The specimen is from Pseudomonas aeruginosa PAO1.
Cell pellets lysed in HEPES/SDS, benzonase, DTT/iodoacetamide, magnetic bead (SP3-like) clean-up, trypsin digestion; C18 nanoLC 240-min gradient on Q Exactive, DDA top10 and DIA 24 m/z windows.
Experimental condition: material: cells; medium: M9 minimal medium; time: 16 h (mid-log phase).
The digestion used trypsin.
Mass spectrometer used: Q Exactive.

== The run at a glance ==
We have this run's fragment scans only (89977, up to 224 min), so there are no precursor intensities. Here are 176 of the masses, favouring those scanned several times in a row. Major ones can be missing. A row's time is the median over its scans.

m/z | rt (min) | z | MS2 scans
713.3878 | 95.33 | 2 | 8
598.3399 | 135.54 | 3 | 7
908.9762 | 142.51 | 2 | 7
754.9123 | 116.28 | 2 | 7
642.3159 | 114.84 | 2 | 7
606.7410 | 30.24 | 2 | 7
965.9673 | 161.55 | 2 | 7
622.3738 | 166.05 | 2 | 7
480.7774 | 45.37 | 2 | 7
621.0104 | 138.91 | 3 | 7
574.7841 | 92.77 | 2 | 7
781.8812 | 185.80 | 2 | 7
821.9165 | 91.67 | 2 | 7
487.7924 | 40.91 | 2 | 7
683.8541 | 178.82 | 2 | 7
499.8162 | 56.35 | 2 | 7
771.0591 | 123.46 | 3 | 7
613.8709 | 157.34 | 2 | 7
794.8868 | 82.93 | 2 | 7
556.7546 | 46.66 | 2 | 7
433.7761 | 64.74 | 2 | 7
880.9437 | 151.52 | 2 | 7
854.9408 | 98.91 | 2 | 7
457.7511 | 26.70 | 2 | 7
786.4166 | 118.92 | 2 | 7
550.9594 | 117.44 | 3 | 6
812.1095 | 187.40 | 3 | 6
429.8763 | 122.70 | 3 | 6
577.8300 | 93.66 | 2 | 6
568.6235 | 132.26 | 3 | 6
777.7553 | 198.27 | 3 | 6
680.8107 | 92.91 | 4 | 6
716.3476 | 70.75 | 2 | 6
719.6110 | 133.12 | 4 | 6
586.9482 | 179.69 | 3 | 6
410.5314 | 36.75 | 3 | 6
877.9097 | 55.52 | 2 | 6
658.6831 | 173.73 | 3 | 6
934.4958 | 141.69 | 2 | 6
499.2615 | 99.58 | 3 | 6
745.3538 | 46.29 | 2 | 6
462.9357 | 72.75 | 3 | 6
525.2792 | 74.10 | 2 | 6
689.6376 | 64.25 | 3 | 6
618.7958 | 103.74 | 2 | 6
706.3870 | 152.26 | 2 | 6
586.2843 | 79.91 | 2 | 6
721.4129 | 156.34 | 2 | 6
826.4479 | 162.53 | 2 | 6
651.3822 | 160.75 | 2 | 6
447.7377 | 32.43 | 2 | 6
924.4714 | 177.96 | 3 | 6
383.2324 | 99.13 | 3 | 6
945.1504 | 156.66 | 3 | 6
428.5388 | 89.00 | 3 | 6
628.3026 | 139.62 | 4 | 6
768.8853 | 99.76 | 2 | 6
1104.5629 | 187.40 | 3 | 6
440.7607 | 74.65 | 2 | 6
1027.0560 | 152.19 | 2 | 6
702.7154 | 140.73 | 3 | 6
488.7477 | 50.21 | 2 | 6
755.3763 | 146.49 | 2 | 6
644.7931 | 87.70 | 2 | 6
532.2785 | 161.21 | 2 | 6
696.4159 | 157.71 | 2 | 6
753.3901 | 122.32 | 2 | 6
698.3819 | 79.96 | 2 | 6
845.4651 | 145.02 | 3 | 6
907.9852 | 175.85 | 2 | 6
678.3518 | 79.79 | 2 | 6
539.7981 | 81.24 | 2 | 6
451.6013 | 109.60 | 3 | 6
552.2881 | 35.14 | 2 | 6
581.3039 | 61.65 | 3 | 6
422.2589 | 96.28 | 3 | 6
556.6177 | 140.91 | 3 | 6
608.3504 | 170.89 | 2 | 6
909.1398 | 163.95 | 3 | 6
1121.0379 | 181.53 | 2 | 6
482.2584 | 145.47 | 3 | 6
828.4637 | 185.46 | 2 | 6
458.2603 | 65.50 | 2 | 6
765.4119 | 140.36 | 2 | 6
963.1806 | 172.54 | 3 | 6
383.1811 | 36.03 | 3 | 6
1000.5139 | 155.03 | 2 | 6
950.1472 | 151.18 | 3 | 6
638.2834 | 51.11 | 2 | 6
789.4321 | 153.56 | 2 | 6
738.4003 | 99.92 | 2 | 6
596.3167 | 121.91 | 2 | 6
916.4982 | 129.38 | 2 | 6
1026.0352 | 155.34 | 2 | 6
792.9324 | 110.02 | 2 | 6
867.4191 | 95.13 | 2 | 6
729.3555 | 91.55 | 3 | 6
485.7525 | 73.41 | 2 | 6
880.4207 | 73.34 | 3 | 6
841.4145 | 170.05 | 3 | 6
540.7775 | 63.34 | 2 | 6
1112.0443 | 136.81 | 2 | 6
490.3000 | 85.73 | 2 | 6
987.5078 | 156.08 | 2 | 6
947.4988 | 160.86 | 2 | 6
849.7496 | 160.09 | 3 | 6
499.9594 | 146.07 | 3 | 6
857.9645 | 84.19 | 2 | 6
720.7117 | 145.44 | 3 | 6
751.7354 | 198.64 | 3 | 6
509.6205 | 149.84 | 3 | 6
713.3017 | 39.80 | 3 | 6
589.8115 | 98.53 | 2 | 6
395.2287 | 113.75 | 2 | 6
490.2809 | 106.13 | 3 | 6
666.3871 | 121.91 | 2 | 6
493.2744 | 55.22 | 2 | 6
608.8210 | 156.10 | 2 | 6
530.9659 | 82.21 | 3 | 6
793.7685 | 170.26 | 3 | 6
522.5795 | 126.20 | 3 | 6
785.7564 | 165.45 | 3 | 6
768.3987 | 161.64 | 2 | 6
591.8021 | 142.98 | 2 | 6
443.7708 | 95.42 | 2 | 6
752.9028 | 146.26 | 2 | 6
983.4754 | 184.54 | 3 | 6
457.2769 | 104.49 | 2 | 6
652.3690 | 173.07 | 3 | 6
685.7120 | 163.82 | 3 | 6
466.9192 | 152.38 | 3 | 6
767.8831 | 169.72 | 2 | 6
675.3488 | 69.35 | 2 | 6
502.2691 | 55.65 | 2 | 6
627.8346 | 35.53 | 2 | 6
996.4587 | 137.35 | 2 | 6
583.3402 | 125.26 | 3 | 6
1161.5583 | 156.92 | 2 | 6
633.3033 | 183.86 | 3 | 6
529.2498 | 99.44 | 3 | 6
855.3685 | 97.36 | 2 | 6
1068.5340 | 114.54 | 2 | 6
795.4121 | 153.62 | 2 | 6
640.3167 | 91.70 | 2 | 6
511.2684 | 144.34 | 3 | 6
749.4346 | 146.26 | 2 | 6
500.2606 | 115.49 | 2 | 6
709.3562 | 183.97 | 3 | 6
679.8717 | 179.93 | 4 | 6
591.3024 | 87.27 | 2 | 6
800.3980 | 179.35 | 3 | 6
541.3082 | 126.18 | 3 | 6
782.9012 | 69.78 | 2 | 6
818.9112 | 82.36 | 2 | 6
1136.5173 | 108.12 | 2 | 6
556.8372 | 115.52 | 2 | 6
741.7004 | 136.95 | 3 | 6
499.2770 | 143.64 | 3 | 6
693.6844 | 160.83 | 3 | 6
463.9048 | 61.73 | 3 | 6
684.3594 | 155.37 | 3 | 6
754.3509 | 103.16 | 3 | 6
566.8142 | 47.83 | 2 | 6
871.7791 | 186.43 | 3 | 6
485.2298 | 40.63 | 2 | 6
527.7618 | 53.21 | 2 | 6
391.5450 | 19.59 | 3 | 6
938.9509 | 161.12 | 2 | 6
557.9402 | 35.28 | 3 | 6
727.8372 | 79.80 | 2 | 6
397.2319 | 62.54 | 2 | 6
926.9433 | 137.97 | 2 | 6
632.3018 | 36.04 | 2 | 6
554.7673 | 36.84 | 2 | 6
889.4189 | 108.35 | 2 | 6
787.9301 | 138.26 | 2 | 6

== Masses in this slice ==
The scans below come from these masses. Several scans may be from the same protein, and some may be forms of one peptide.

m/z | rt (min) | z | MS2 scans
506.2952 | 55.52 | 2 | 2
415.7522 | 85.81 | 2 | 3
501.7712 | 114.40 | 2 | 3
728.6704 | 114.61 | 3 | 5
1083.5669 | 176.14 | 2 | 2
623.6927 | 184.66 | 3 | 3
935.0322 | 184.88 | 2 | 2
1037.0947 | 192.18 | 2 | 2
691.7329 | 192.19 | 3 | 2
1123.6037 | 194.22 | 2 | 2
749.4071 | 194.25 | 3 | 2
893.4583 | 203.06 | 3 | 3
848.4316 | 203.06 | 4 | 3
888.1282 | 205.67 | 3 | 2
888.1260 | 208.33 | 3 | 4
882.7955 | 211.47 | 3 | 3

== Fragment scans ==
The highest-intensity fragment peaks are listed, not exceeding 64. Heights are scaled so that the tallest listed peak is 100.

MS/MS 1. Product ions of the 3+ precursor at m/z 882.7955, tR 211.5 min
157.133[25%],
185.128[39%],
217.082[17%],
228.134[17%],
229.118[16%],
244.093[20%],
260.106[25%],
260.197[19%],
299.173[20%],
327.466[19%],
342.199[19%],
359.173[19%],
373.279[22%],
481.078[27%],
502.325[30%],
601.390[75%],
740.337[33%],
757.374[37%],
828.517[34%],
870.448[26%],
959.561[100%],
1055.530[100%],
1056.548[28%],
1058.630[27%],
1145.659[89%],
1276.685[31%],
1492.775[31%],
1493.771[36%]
ID: ALTNEDIINAVSEMSVMQVVELIK (almost certain)
Identified fragments: a2 = 157.13, b2 = 185.13, int(SE) = 217.08, int(IN) = 228.13, int(DI) = 229.12, int(NE) = 244.09, int(MQ) = 260.11, y2 = 260.20, int(INA) = 299.17, int(VMQ) = 359.17, y3 = 373.28, y4 = 502.33, y5 = 601.39, b7-NH3 = 740.34, b7 = 757.37, y7 = 828.52, b8 = 870.45, y8 = 959.56, b10 = 1055.53, y9 = 1058.63, y10 = 1145.66, y11 = 1276.69, y13 = 1492.78, y13 13C = 1493.77

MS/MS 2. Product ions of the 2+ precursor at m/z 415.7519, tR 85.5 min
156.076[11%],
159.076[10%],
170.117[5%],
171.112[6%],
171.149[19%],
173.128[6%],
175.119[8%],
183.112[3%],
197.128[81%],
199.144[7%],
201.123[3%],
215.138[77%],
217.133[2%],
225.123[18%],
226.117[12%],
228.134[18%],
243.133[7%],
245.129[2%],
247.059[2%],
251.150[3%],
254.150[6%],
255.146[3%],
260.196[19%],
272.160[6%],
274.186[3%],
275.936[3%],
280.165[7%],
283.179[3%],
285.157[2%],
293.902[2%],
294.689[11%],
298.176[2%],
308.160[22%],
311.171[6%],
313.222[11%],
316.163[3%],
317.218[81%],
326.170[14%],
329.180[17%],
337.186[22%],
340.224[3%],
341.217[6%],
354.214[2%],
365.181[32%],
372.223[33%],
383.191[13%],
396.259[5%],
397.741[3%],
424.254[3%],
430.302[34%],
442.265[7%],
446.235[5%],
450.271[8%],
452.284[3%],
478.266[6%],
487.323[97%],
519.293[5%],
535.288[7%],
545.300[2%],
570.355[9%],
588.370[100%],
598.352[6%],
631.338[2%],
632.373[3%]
ID: ELTGLGLK (almost certain)
Identified fragments: int(TG) = 159.08, int(GL) = 171.11, a2 = 215.14, b2-H2O = 225.12, int(GLG) = 228.13, b2 = 243.13, int(LTG-H2O) = 254.15, y2 = 260.20, int(LTG) = 272.16, y6 2+ = 294.69, y3 = 317.22, b3-H2O = 326.17, int(TGLG) = 329.18, int(GLGL) = 341.22, b4-H2O = 383.19, y4 = 430.30, y5 = 487.32, y6-H2O = 570.36, y6 = 588.37

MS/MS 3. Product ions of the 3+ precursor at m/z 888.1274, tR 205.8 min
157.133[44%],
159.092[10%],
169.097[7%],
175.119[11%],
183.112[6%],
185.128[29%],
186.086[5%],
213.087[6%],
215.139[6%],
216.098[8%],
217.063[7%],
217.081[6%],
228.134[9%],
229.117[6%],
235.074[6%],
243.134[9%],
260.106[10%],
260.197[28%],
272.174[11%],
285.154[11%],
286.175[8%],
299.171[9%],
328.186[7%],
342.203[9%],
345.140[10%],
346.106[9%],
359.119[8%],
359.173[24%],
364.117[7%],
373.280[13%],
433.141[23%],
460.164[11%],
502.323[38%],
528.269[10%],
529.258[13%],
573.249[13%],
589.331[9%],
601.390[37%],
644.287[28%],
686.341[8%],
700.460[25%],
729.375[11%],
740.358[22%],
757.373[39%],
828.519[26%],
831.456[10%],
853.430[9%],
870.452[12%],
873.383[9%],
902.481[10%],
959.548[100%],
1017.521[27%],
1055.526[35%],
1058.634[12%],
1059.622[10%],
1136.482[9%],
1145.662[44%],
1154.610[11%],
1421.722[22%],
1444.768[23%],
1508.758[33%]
Compared with scan 1, the neutral mass is about 16.00 Da heavier. Shared peaks include scan 1's y2, y3, y4, y5, y7, y8, y9 and y10. Moved by the same mass: scan 1's y13 to 1508.76.
ID: ALTNEDIINAVSEM[Oxidation]SVMQVVELIK (almost certain)
Identified fragments: a2 = 157.13, b2 = 185.13, int(NA) = 186.09, int(LT) = 215.14, int(TN) = 216.10, int(M[Oxidation]S-H2O) = 217.06, int(SE) = 217.08, int(IN) = 228.13, int(DI) = 229.12, int(M[Oxidation]S) = 235.07, int(EL) = 243.13, int(MQ) = 260.11, y2 = 260.20, int(NAV) = 285.15, b3 = 286.18, int(INA) = 299.17, int(VVE) = 328.19, int(DII) = 342.20, int(TNE) = 345.14, int(SEM[Oxidation]-H2O) = 346.11, int(NED) = 359.12, int(VMQ) = 359.17, int(SEM[Oxidation]) = 364.12, y3 = 373.28, int(TNED) = 460.16, y4 = 502.32, b5 = 529.26, y5 = 601.39, b6 = 644.29, y6 = 700.46, a7 = 729.38, b7-NH3 = 740.36, b7 = 757.37, y7 = 828.52, b8-NH3 = 853.43, b8 = 870.45, y8 = 959.55, b10 = 1055.53, y9 = 1058.63, y10 = 1145.66, b11 = 1154.61, y12 = 1421.72, y13-CH4SO = 1444.77, y13 = 1508.76

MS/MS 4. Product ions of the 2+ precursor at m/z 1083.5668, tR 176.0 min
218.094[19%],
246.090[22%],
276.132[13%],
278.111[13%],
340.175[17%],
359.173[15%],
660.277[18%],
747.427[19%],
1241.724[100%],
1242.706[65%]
ID: NMIGAFYQPQAVVIDTASLK (about even)
Identified fragments: a2 = 218.09, b2 = 246.09, b3 = 359.17, y7 = 747.43, y12 = 1241.72

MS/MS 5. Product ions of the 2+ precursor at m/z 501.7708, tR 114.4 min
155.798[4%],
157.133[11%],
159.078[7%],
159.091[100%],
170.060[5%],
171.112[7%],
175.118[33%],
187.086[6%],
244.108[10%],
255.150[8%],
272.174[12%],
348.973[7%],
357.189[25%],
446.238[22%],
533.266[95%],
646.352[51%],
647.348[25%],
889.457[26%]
ID: LGWLSAAER (almost certain)
Identified fragments: W immonium = 159.09, b2 = 171.11, y1 = 175.12, int(GW) = 244.11, b3 = 357.19, y4 = 446.24, y5 = 533.27, y6 = 646.35, y8 = 889.46

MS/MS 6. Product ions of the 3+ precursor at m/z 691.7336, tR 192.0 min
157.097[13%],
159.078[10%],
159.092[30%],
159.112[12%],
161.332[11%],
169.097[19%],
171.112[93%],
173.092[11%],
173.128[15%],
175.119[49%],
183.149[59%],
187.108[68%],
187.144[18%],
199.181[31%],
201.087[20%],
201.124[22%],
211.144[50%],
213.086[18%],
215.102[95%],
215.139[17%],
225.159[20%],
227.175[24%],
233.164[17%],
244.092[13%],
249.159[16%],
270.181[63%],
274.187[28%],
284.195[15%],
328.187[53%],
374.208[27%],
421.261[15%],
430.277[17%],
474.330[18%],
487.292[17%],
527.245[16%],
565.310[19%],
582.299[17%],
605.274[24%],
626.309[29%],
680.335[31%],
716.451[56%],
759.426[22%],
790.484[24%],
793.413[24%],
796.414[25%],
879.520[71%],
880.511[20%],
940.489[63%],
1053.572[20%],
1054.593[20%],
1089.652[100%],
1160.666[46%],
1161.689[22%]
ID: VAVISNETVAPLYLETLLK (highly likely)
Identified fragments: b2 = 171.11, y3 2+ = 187.14, b3 = 270.18, int(AVI) = 284.20, int(PLY) = 374.21, y4 = 474.33, int(PLYL) = 487.29, y6 = 716.45, b8-H2O = 796.41, y7 = 879.52, y9 = 1089.65

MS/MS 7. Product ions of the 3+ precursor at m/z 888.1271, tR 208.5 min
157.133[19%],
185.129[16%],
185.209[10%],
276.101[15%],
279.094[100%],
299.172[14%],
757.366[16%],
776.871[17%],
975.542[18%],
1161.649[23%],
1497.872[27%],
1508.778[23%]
The same precursor as scan 3, but 3 min later. A modification may sit on another residue here, which would move the fragments between the two sites. Shared peaks include that scan's b2, b7 and y13.
ID: ALTNEDIINAVSEMSVM[Oxidation]QVVELIK (about even)
Identified fragments: a2 = 157.13, b2 = 185.13, int(INA) = 299.17, b7 = 757.37, y8 = 975.54, y10 = 1161.65, y13 = 1508.78

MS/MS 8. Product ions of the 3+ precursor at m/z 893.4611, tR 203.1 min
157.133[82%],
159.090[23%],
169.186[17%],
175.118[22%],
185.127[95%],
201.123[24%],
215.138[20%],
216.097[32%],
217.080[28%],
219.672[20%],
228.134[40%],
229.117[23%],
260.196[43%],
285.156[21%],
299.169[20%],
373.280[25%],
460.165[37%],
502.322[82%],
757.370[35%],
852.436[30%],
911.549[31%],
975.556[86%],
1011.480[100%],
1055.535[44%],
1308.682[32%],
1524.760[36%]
Compared with scan 3, this peptide measures about 16.00 Da heavier. Recurring here: that scan's b2, b7, b10, y2, y3 and y4. Shifted by that mass: that scan's y8 to 975.56, y13 to 1524.76.
ID: ALTNEDIINAVSEM[Oxidation]SVM[Oxidation]QVVELIK (highly likely)
Identified fragments: a2 = 157.13, b2 = 185.13, int(DI-CO) = 201.12, int(LT) = 215.14, int(TN) = 216.10, int(SE) = 217.08, int(IN) = 228.13, int(DI) = 229.12, y2 = 260.20, int(NAV) = 285.16, int(INA) = 299.17, y3 = 373.28, int(TNED) = 460.17, y4 = 502.32, b7 = 757.37, b8-H2O = 852.44, y8-CH4SO = 911.55, y8 = 975.56, b10 = 1055.54, y11 = 1308.68, y13 = 1524.76

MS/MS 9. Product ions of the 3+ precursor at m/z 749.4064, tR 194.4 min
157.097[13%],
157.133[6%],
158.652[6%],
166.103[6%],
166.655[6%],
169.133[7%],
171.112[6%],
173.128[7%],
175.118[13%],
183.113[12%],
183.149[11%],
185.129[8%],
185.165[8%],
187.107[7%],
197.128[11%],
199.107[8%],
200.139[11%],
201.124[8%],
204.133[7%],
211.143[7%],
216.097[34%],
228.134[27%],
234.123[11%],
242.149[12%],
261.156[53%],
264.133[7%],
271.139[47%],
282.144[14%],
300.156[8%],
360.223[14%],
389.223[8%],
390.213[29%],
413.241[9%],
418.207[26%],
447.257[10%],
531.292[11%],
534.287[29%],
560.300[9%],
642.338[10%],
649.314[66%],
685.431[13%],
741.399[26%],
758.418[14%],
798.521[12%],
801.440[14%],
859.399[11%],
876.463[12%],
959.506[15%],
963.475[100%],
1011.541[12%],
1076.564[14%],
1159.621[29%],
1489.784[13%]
ID: GVNFIQVPTTLLSQVDSSVGGK (almost certain)
Identified fragments: b2 = 157.10, int(VP-CO) = 169.13, int(PT-CO) = 171.11, int(LS-CO) = 173.13, int(LS-H2O) = 183.11, y2-NH3 = 187.11, int(VP) = 197.13, int(PT) = 199.11, int(QV-CO) = 200.14, int(LS) = 201.12, y2 = 204.13, int(SQ) = 216.10, int(QV) = 228.13, int(IQ) = 242.15, y3 = 261.16, b3 = 271.14, int(PTT-H2O) = 282.14, int(PTT) = 300.16, y4 = 360.22, a4 = 390.21, int(PTTL) = 413.24, b4 = 418.21, y5 = 447.26, b5 = 531.29, y6 = 534.29, y7 = 649.31, b7-NH3 = 741.40, b7 = 758.42, y10 = 963.48, y11 = 1076.56

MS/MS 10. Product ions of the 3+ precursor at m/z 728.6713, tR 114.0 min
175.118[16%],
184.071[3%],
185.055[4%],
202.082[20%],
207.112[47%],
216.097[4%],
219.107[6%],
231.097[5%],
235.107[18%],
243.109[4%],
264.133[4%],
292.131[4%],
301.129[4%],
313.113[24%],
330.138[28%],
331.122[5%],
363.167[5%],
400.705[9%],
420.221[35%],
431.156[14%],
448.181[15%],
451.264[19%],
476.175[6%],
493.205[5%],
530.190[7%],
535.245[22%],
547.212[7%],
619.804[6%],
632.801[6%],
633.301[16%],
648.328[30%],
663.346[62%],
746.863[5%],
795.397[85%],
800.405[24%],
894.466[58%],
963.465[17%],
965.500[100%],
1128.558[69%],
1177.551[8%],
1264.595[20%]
ID: unidentified
Seems to contain ions of: SNQYAVFIDSTGR (2+), giving y1 = 175.12, b2 = 202.08, b3 = 330.14, y4 = 420.22, b4 = 493.21, y5 = 535.25, y6 = 648.33, y7 = 795.40, y8 = 894.47, y9 = 965.50

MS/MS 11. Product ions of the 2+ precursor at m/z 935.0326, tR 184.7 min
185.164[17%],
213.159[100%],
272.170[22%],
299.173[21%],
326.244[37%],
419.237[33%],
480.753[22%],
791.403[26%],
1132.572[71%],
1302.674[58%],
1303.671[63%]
ID: LVLLQGLGNAVVTGDFPR (highly likely)
Identified fragments: a2 = 185.16, b2 = 213.16, y2 = 272.17, int(LQG) = 299.17, b3 = 326.24, y3 = 419.24, y7 = 791.40, y11 = 1132.57, y13 = 1302.67, y13 13C = 1303.67

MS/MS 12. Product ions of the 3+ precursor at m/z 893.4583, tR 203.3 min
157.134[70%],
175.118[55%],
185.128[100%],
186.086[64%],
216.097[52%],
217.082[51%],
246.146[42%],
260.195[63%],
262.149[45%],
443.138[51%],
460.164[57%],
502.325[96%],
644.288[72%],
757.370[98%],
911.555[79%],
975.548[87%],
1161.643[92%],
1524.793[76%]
Same precursor as scan 8 and at about the same time. Shared peaks include scan 8's b2, b7, y2, y4 and y8.
ID: ALTNEDIINAVSEM[Oxidation]SVM[Oxidation]QVVELIK (highly likely)
Identified fragments: a2 = 157.13, b2 = 185.13, int(NA) = 186.09, int(TN) = 216.10, int(SE) = 217.08, y2 = 260.20, int(TNED) = 460.16, y4 = 502.33, b6 = 644.29, b7 = 757.37, y8-CH4SO = 911.56, y8 = 975.55, y10 = 1161.64

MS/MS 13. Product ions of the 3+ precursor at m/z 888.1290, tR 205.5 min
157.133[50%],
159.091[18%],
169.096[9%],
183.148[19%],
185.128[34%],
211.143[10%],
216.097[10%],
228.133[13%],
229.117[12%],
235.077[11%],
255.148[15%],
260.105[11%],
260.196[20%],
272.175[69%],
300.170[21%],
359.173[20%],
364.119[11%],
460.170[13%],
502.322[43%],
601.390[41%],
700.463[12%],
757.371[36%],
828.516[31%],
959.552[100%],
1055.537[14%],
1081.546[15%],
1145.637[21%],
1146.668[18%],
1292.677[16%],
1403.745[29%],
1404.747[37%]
The same precursor as scan 3 and at about the same time. The peaks in common include scan 3's b7, b10, y2, y4, y5, y6, y7 and y8.
ID: ALTNEDIINAVSEM[Oxidation]SVMQVVELIK (highly likely)
Identified fragments: a2 = 157.13, b2 = 185.13, int(TN) = 216.10, int(IN) = 228.13, int(DI) = 229.12, int(MQ) = 260.11, y2 = 260.20, int(VMQ) = 359.17, int(SEM[Oxidation]) = 364.12, y4 = 502.32, y5 = 601.39, y6 = 700.46, b7 = 757.37, y7 = 828.52, y8 = 959.55, b10 = 1055.54

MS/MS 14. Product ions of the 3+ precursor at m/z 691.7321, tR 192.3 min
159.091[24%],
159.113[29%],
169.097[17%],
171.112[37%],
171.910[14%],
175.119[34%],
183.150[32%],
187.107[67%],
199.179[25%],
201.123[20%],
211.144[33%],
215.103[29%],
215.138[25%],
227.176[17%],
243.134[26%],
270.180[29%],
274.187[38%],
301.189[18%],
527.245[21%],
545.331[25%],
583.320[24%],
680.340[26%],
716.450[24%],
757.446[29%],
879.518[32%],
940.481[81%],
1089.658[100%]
Same precursor as scan 6 and at about the same time. Recurring here: scan 6's b2, b3, y6, y7 and y9.
ID: VAVISNETVAPLYLETLLK (highly likely)
Identified fragments: b2 = 171.11, b3 = 270.18, y9 2+ = 545.33, y6 = 716.45, y7 = 879.52, y9 = 1089.66

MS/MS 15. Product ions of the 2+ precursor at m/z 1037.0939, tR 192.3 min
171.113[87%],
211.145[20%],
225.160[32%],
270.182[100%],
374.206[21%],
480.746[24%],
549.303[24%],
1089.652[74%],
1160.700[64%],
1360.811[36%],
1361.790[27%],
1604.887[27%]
Same neutral mass as scan 14, in a different charge state and at about the same time. Shared peaks include that scan's b2, b3 and y9.
ID: VAVISNETVAPLYLETLLK (highly likely)
Identified fragments: b2 = 171.11, int(PL) = 211.15, b3 = 270.18, int(PLY) = 374.21, y9 = 1089.65, y10 = 1160.70, y12 = 1360.81

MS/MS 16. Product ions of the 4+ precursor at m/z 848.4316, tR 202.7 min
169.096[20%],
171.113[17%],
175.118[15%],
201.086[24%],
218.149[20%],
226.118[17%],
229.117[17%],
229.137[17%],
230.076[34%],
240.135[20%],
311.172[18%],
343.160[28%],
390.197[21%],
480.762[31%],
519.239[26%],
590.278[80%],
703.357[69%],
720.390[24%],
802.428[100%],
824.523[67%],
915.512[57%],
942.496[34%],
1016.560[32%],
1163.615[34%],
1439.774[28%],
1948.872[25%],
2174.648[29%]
ID: FGVTAAAATVAAAGPAAAAAEEQTEFTIVLAEAGDK (about even)
Identified fragments: int(PA) = 169.10, int(VA) = 171.11, int(AE) = 201.09, int(AGP) = 226.12, int(PAA) = 240.14, int(PAAA) = 311.17, int(AAAE) = 343.16, y4 = 390.20, y5 = 519.24, y6 = 590.28, y7 = 703.36, y8 = 802.43, y9 = 915.51, b11-H2O = 942.50, y10 = 1016.56

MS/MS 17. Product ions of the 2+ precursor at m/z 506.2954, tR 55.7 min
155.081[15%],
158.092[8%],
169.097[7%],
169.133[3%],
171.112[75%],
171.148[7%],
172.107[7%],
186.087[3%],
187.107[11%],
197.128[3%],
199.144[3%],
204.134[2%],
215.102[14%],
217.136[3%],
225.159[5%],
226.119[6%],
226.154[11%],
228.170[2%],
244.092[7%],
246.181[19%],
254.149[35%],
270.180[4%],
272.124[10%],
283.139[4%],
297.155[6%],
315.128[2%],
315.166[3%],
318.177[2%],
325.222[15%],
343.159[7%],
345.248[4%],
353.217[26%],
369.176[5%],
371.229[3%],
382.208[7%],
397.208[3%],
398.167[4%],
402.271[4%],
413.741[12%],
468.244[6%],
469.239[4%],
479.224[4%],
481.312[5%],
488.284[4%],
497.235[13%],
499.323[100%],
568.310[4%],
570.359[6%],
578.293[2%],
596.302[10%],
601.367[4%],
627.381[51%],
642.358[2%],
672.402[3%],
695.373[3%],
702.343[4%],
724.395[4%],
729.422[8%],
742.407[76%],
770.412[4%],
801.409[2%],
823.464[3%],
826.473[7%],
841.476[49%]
ID: AVVDGAPGVVK (almost certain)
Identified fragments: int(PG) = 155.08, int(AP) = 169.10, b2 = 171.11, int(VV-CO) = 171.15, int(VD-CO) = 187.11, int(VV) = 199.14, int(VD) = 215.10, int(GAP) = 226.12, y2-H2O = 228.17, int(DGA) = 244.09, y2 = 246.18, int(PGV) = 254.15, b3 = 270.18, int(VDG) = 272.12, int(VDGA) = 343.16, y3 = 345.25, int(PGVV) = 353.22, y4 = 402.27, y5 = 499.32, y6 = 570.36, y7 = 627.38, y8-H2O = 724.40, y8 = 742.41, y9-H2O = 823.46, y9 = 841.48
Probably co-isolated: NAPGALGLNGK (2+), giving b2 = 186.09, y2 = 204.13, b3 = 283.14, y3 = 318.18, y5 = 488.28, y6 = 601.37, y7 = 672.40, y8 = 729.42, y9 = 826.47

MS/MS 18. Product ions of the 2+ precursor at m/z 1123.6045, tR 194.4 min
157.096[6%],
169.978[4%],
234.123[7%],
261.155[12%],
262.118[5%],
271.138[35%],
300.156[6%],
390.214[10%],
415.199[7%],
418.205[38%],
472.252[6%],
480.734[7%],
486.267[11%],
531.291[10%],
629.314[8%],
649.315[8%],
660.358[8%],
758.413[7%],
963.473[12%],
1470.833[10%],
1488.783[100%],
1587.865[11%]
Same neutral mass as scan 9, at another charge and at about the same time. The peaks in common include scan 9's b2, b3, b4, b5, b7, y3, y7 and y10.
ID: GVNFIQVPTTLLSQVDSSVGGK (highly likely)
Identified fragments: b2 = 157.10, int(NF-CO) = 234.12, y3 = 261.16, int(NF) = 262.12, b3 = 271.14, int(PTT) = 300.16, a4 = 390.21, b4 = 418.21, b5 = 531.29, y7 = 649.32, b7 = 758.41, y10 = 963.47, y15 = 1488.78, y16 = 1587.87

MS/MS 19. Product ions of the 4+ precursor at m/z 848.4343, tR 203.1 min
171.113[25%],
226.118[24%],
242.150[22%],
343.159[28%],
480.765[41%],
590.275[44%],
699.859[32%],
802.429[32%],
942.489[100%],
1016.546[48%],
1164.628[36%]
ID: FGVTAAAATVAAAGPAAAAAEEQTEFTIVLAEAGDK (about even)
Identified fragments: int(VA) = 171.11, int(AGP) = 226.12, int(VAA) = 242.15, int(AAAE) = 343.16, y6 = 590.28, y8 = 802.43, b11-H2O = 942.49, y10 = 1016.55

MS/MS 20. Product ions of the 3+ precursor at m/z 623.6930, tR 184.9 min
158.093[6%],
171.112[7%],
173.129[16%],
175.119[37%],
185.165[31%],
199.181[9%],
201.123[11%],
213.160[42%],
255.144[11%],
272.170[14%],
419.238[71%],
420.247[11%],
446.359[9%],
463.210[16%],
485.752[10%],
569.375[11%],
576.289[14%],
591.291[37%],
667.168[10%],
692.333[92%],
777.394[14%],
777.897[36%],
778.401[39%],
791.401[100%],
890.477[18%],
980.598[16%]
The same neutral mass as scan 11, in a different charge state and at about the same time. The peaks in common include that scan's b2, y2, y3 and y7.
ID: LVLLQGLGNAVVTGDFPR (highly likely)
Identified fragments: y1-NH3 = 158.09, int(GL) = 171.11, int(VT-CO) = 173.13, y1 = 175.12, a2 = 185.17, int(VT) = 201.12, b2 = 213.16, y2-NH3 = 255.14, y2 = 272.17, y3 = 419.24, y5 = 591.29, y6 = 692.33, y7 = 791.40, y8 = 890.48

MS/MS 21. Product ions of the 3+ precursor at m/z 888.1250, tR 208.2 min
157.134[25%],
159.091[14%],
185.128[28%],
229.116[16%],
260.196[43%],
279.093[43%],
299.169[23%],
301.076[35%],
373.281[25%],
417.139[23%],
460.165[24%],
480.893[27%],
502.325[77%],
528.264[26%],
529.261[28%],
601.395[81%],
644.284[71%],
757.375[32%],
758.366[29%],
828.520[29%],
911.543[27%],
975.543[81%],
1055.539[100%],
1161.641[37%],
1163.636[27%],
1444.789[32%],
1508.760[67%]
Same precursor as scan 3, but 2 min later. A modification may sit on another residue here, which would move the fragments between the two sites. The peaks in common include scan 3's b7, b10, y2, y3, y4, y5, y7 and y13.
ID: ALTNEDIINAVSEMSVM[Oxidation]QVVELIK (almost certain)
Identified fragments: a2 = 157.13, b2 = 185.13, int(DI) = 229.12, y2 = 260.20, int(INA) = 299.17, y3 = 373.28, int(TNED) = 460.17, y4 = 502.33, b5 = 529.26, y5 = 601.40, b6 = 644.28, b7 = 757.38, y7 = 828.52, y8 = 975.54, b10 = 1055.54, y10 = 1161.64, y13 = 1508.76

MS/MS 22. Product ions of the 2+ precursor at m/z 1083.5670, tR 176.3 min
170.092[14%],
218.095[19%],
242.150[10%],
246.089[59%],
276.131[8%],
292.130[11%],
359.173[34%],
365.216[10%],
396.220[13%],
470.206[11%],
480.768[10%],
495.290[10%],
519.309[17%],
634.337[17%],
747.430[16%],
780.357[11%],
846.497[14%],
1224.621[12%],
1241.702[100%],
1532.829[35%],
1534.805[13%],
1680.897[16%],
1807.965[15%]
ID: NMIGAFYQPQAVVIDTASLK (highly likely)
Identified fragments: a2 = 218.10, int(IGA) = 242.15, b2 = 246.09, int(GAF) = 276.13, int(YQ) = 292.13, b3 = 359.17, int(PQAV) = 396.22, b5-NH3 = 470.21, int(PQAVV) = 495.29, y5 = 519.31, y6 = 634.34, y7 = 747.43, y8 = 846.50, y12 = 1241.70, y14 = 1532.83, y17 = 1807.97

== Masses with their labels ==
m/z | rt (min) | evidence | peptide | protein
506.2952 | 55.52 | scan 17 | AVVDGAPGVVK | rplL
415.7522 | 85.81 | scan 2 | ELTGLGLK | rplL
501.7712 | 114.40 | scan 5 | LGWLSAAER | aroB
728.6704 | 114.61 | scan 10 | not assigned | -
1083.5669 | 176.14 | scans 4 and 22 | NMIGAFYQPQAVVIDTASLK | aroB
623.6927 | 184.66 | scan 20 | LVLLQGLGNAVVTGDFPR | aroB
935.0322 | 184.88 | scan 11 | LVLLQGLGNAVVTGDFPR | aroB
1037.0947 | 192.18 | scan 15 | VAVISNETVAPLYLETLLK | aroB
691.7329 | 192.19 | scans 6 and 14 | VAVISNETVAPLYLETLLK | aroB
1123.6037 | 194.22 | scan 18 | GVNFIQVPTTLLSQVDSSVGGK | aroB
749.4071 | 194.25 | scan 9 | GVNFIQVPTTLLSQVDSSVGGK | aroB
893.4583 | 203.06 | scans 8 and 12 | ALTNEDIINAVSEM[Oxidation]SVM[Oxidation]QVVELIK | rplL
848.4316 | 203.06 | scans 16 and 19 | FGVTAAAATVAAAGPAAAAAEEQTEFTIVLAEAGDK (uncertain) | rplL, if the peptide is right
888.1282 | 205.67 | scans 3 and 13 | ALTNEDIINAVSEM[Oxidation]SVMQVVELIK | rplL
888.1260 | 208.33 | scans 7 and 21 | ALTNEDIINAVSEMSVM[Oxidation]QVVELIK | rplL
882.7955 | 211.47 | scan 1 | ALTNEDIINAVSEMSVMQVVELIK | rplL

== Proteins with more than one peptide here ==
- Scans 1, 2, 3, 8, 12, 13, 17 and 21: 3 peptides of Large ribosomal subunit protein bL12 (rplL, Q9HWC8). These scans cover residues 2-25, 76-83 and 87-97 of its 122 residues. Scans 7, 16 and 19 may belong here too.
- Scans 5, 6, 9, 11, 14, 15, 18, 20 and 22: 5 peptides of 3-dehydroquinate synthase (aroB, P34002). These scans cover residues 37-55, 119-140, 150-169, 280-288 and 330-347 of its 368 residues. Scan 4 may belong here too.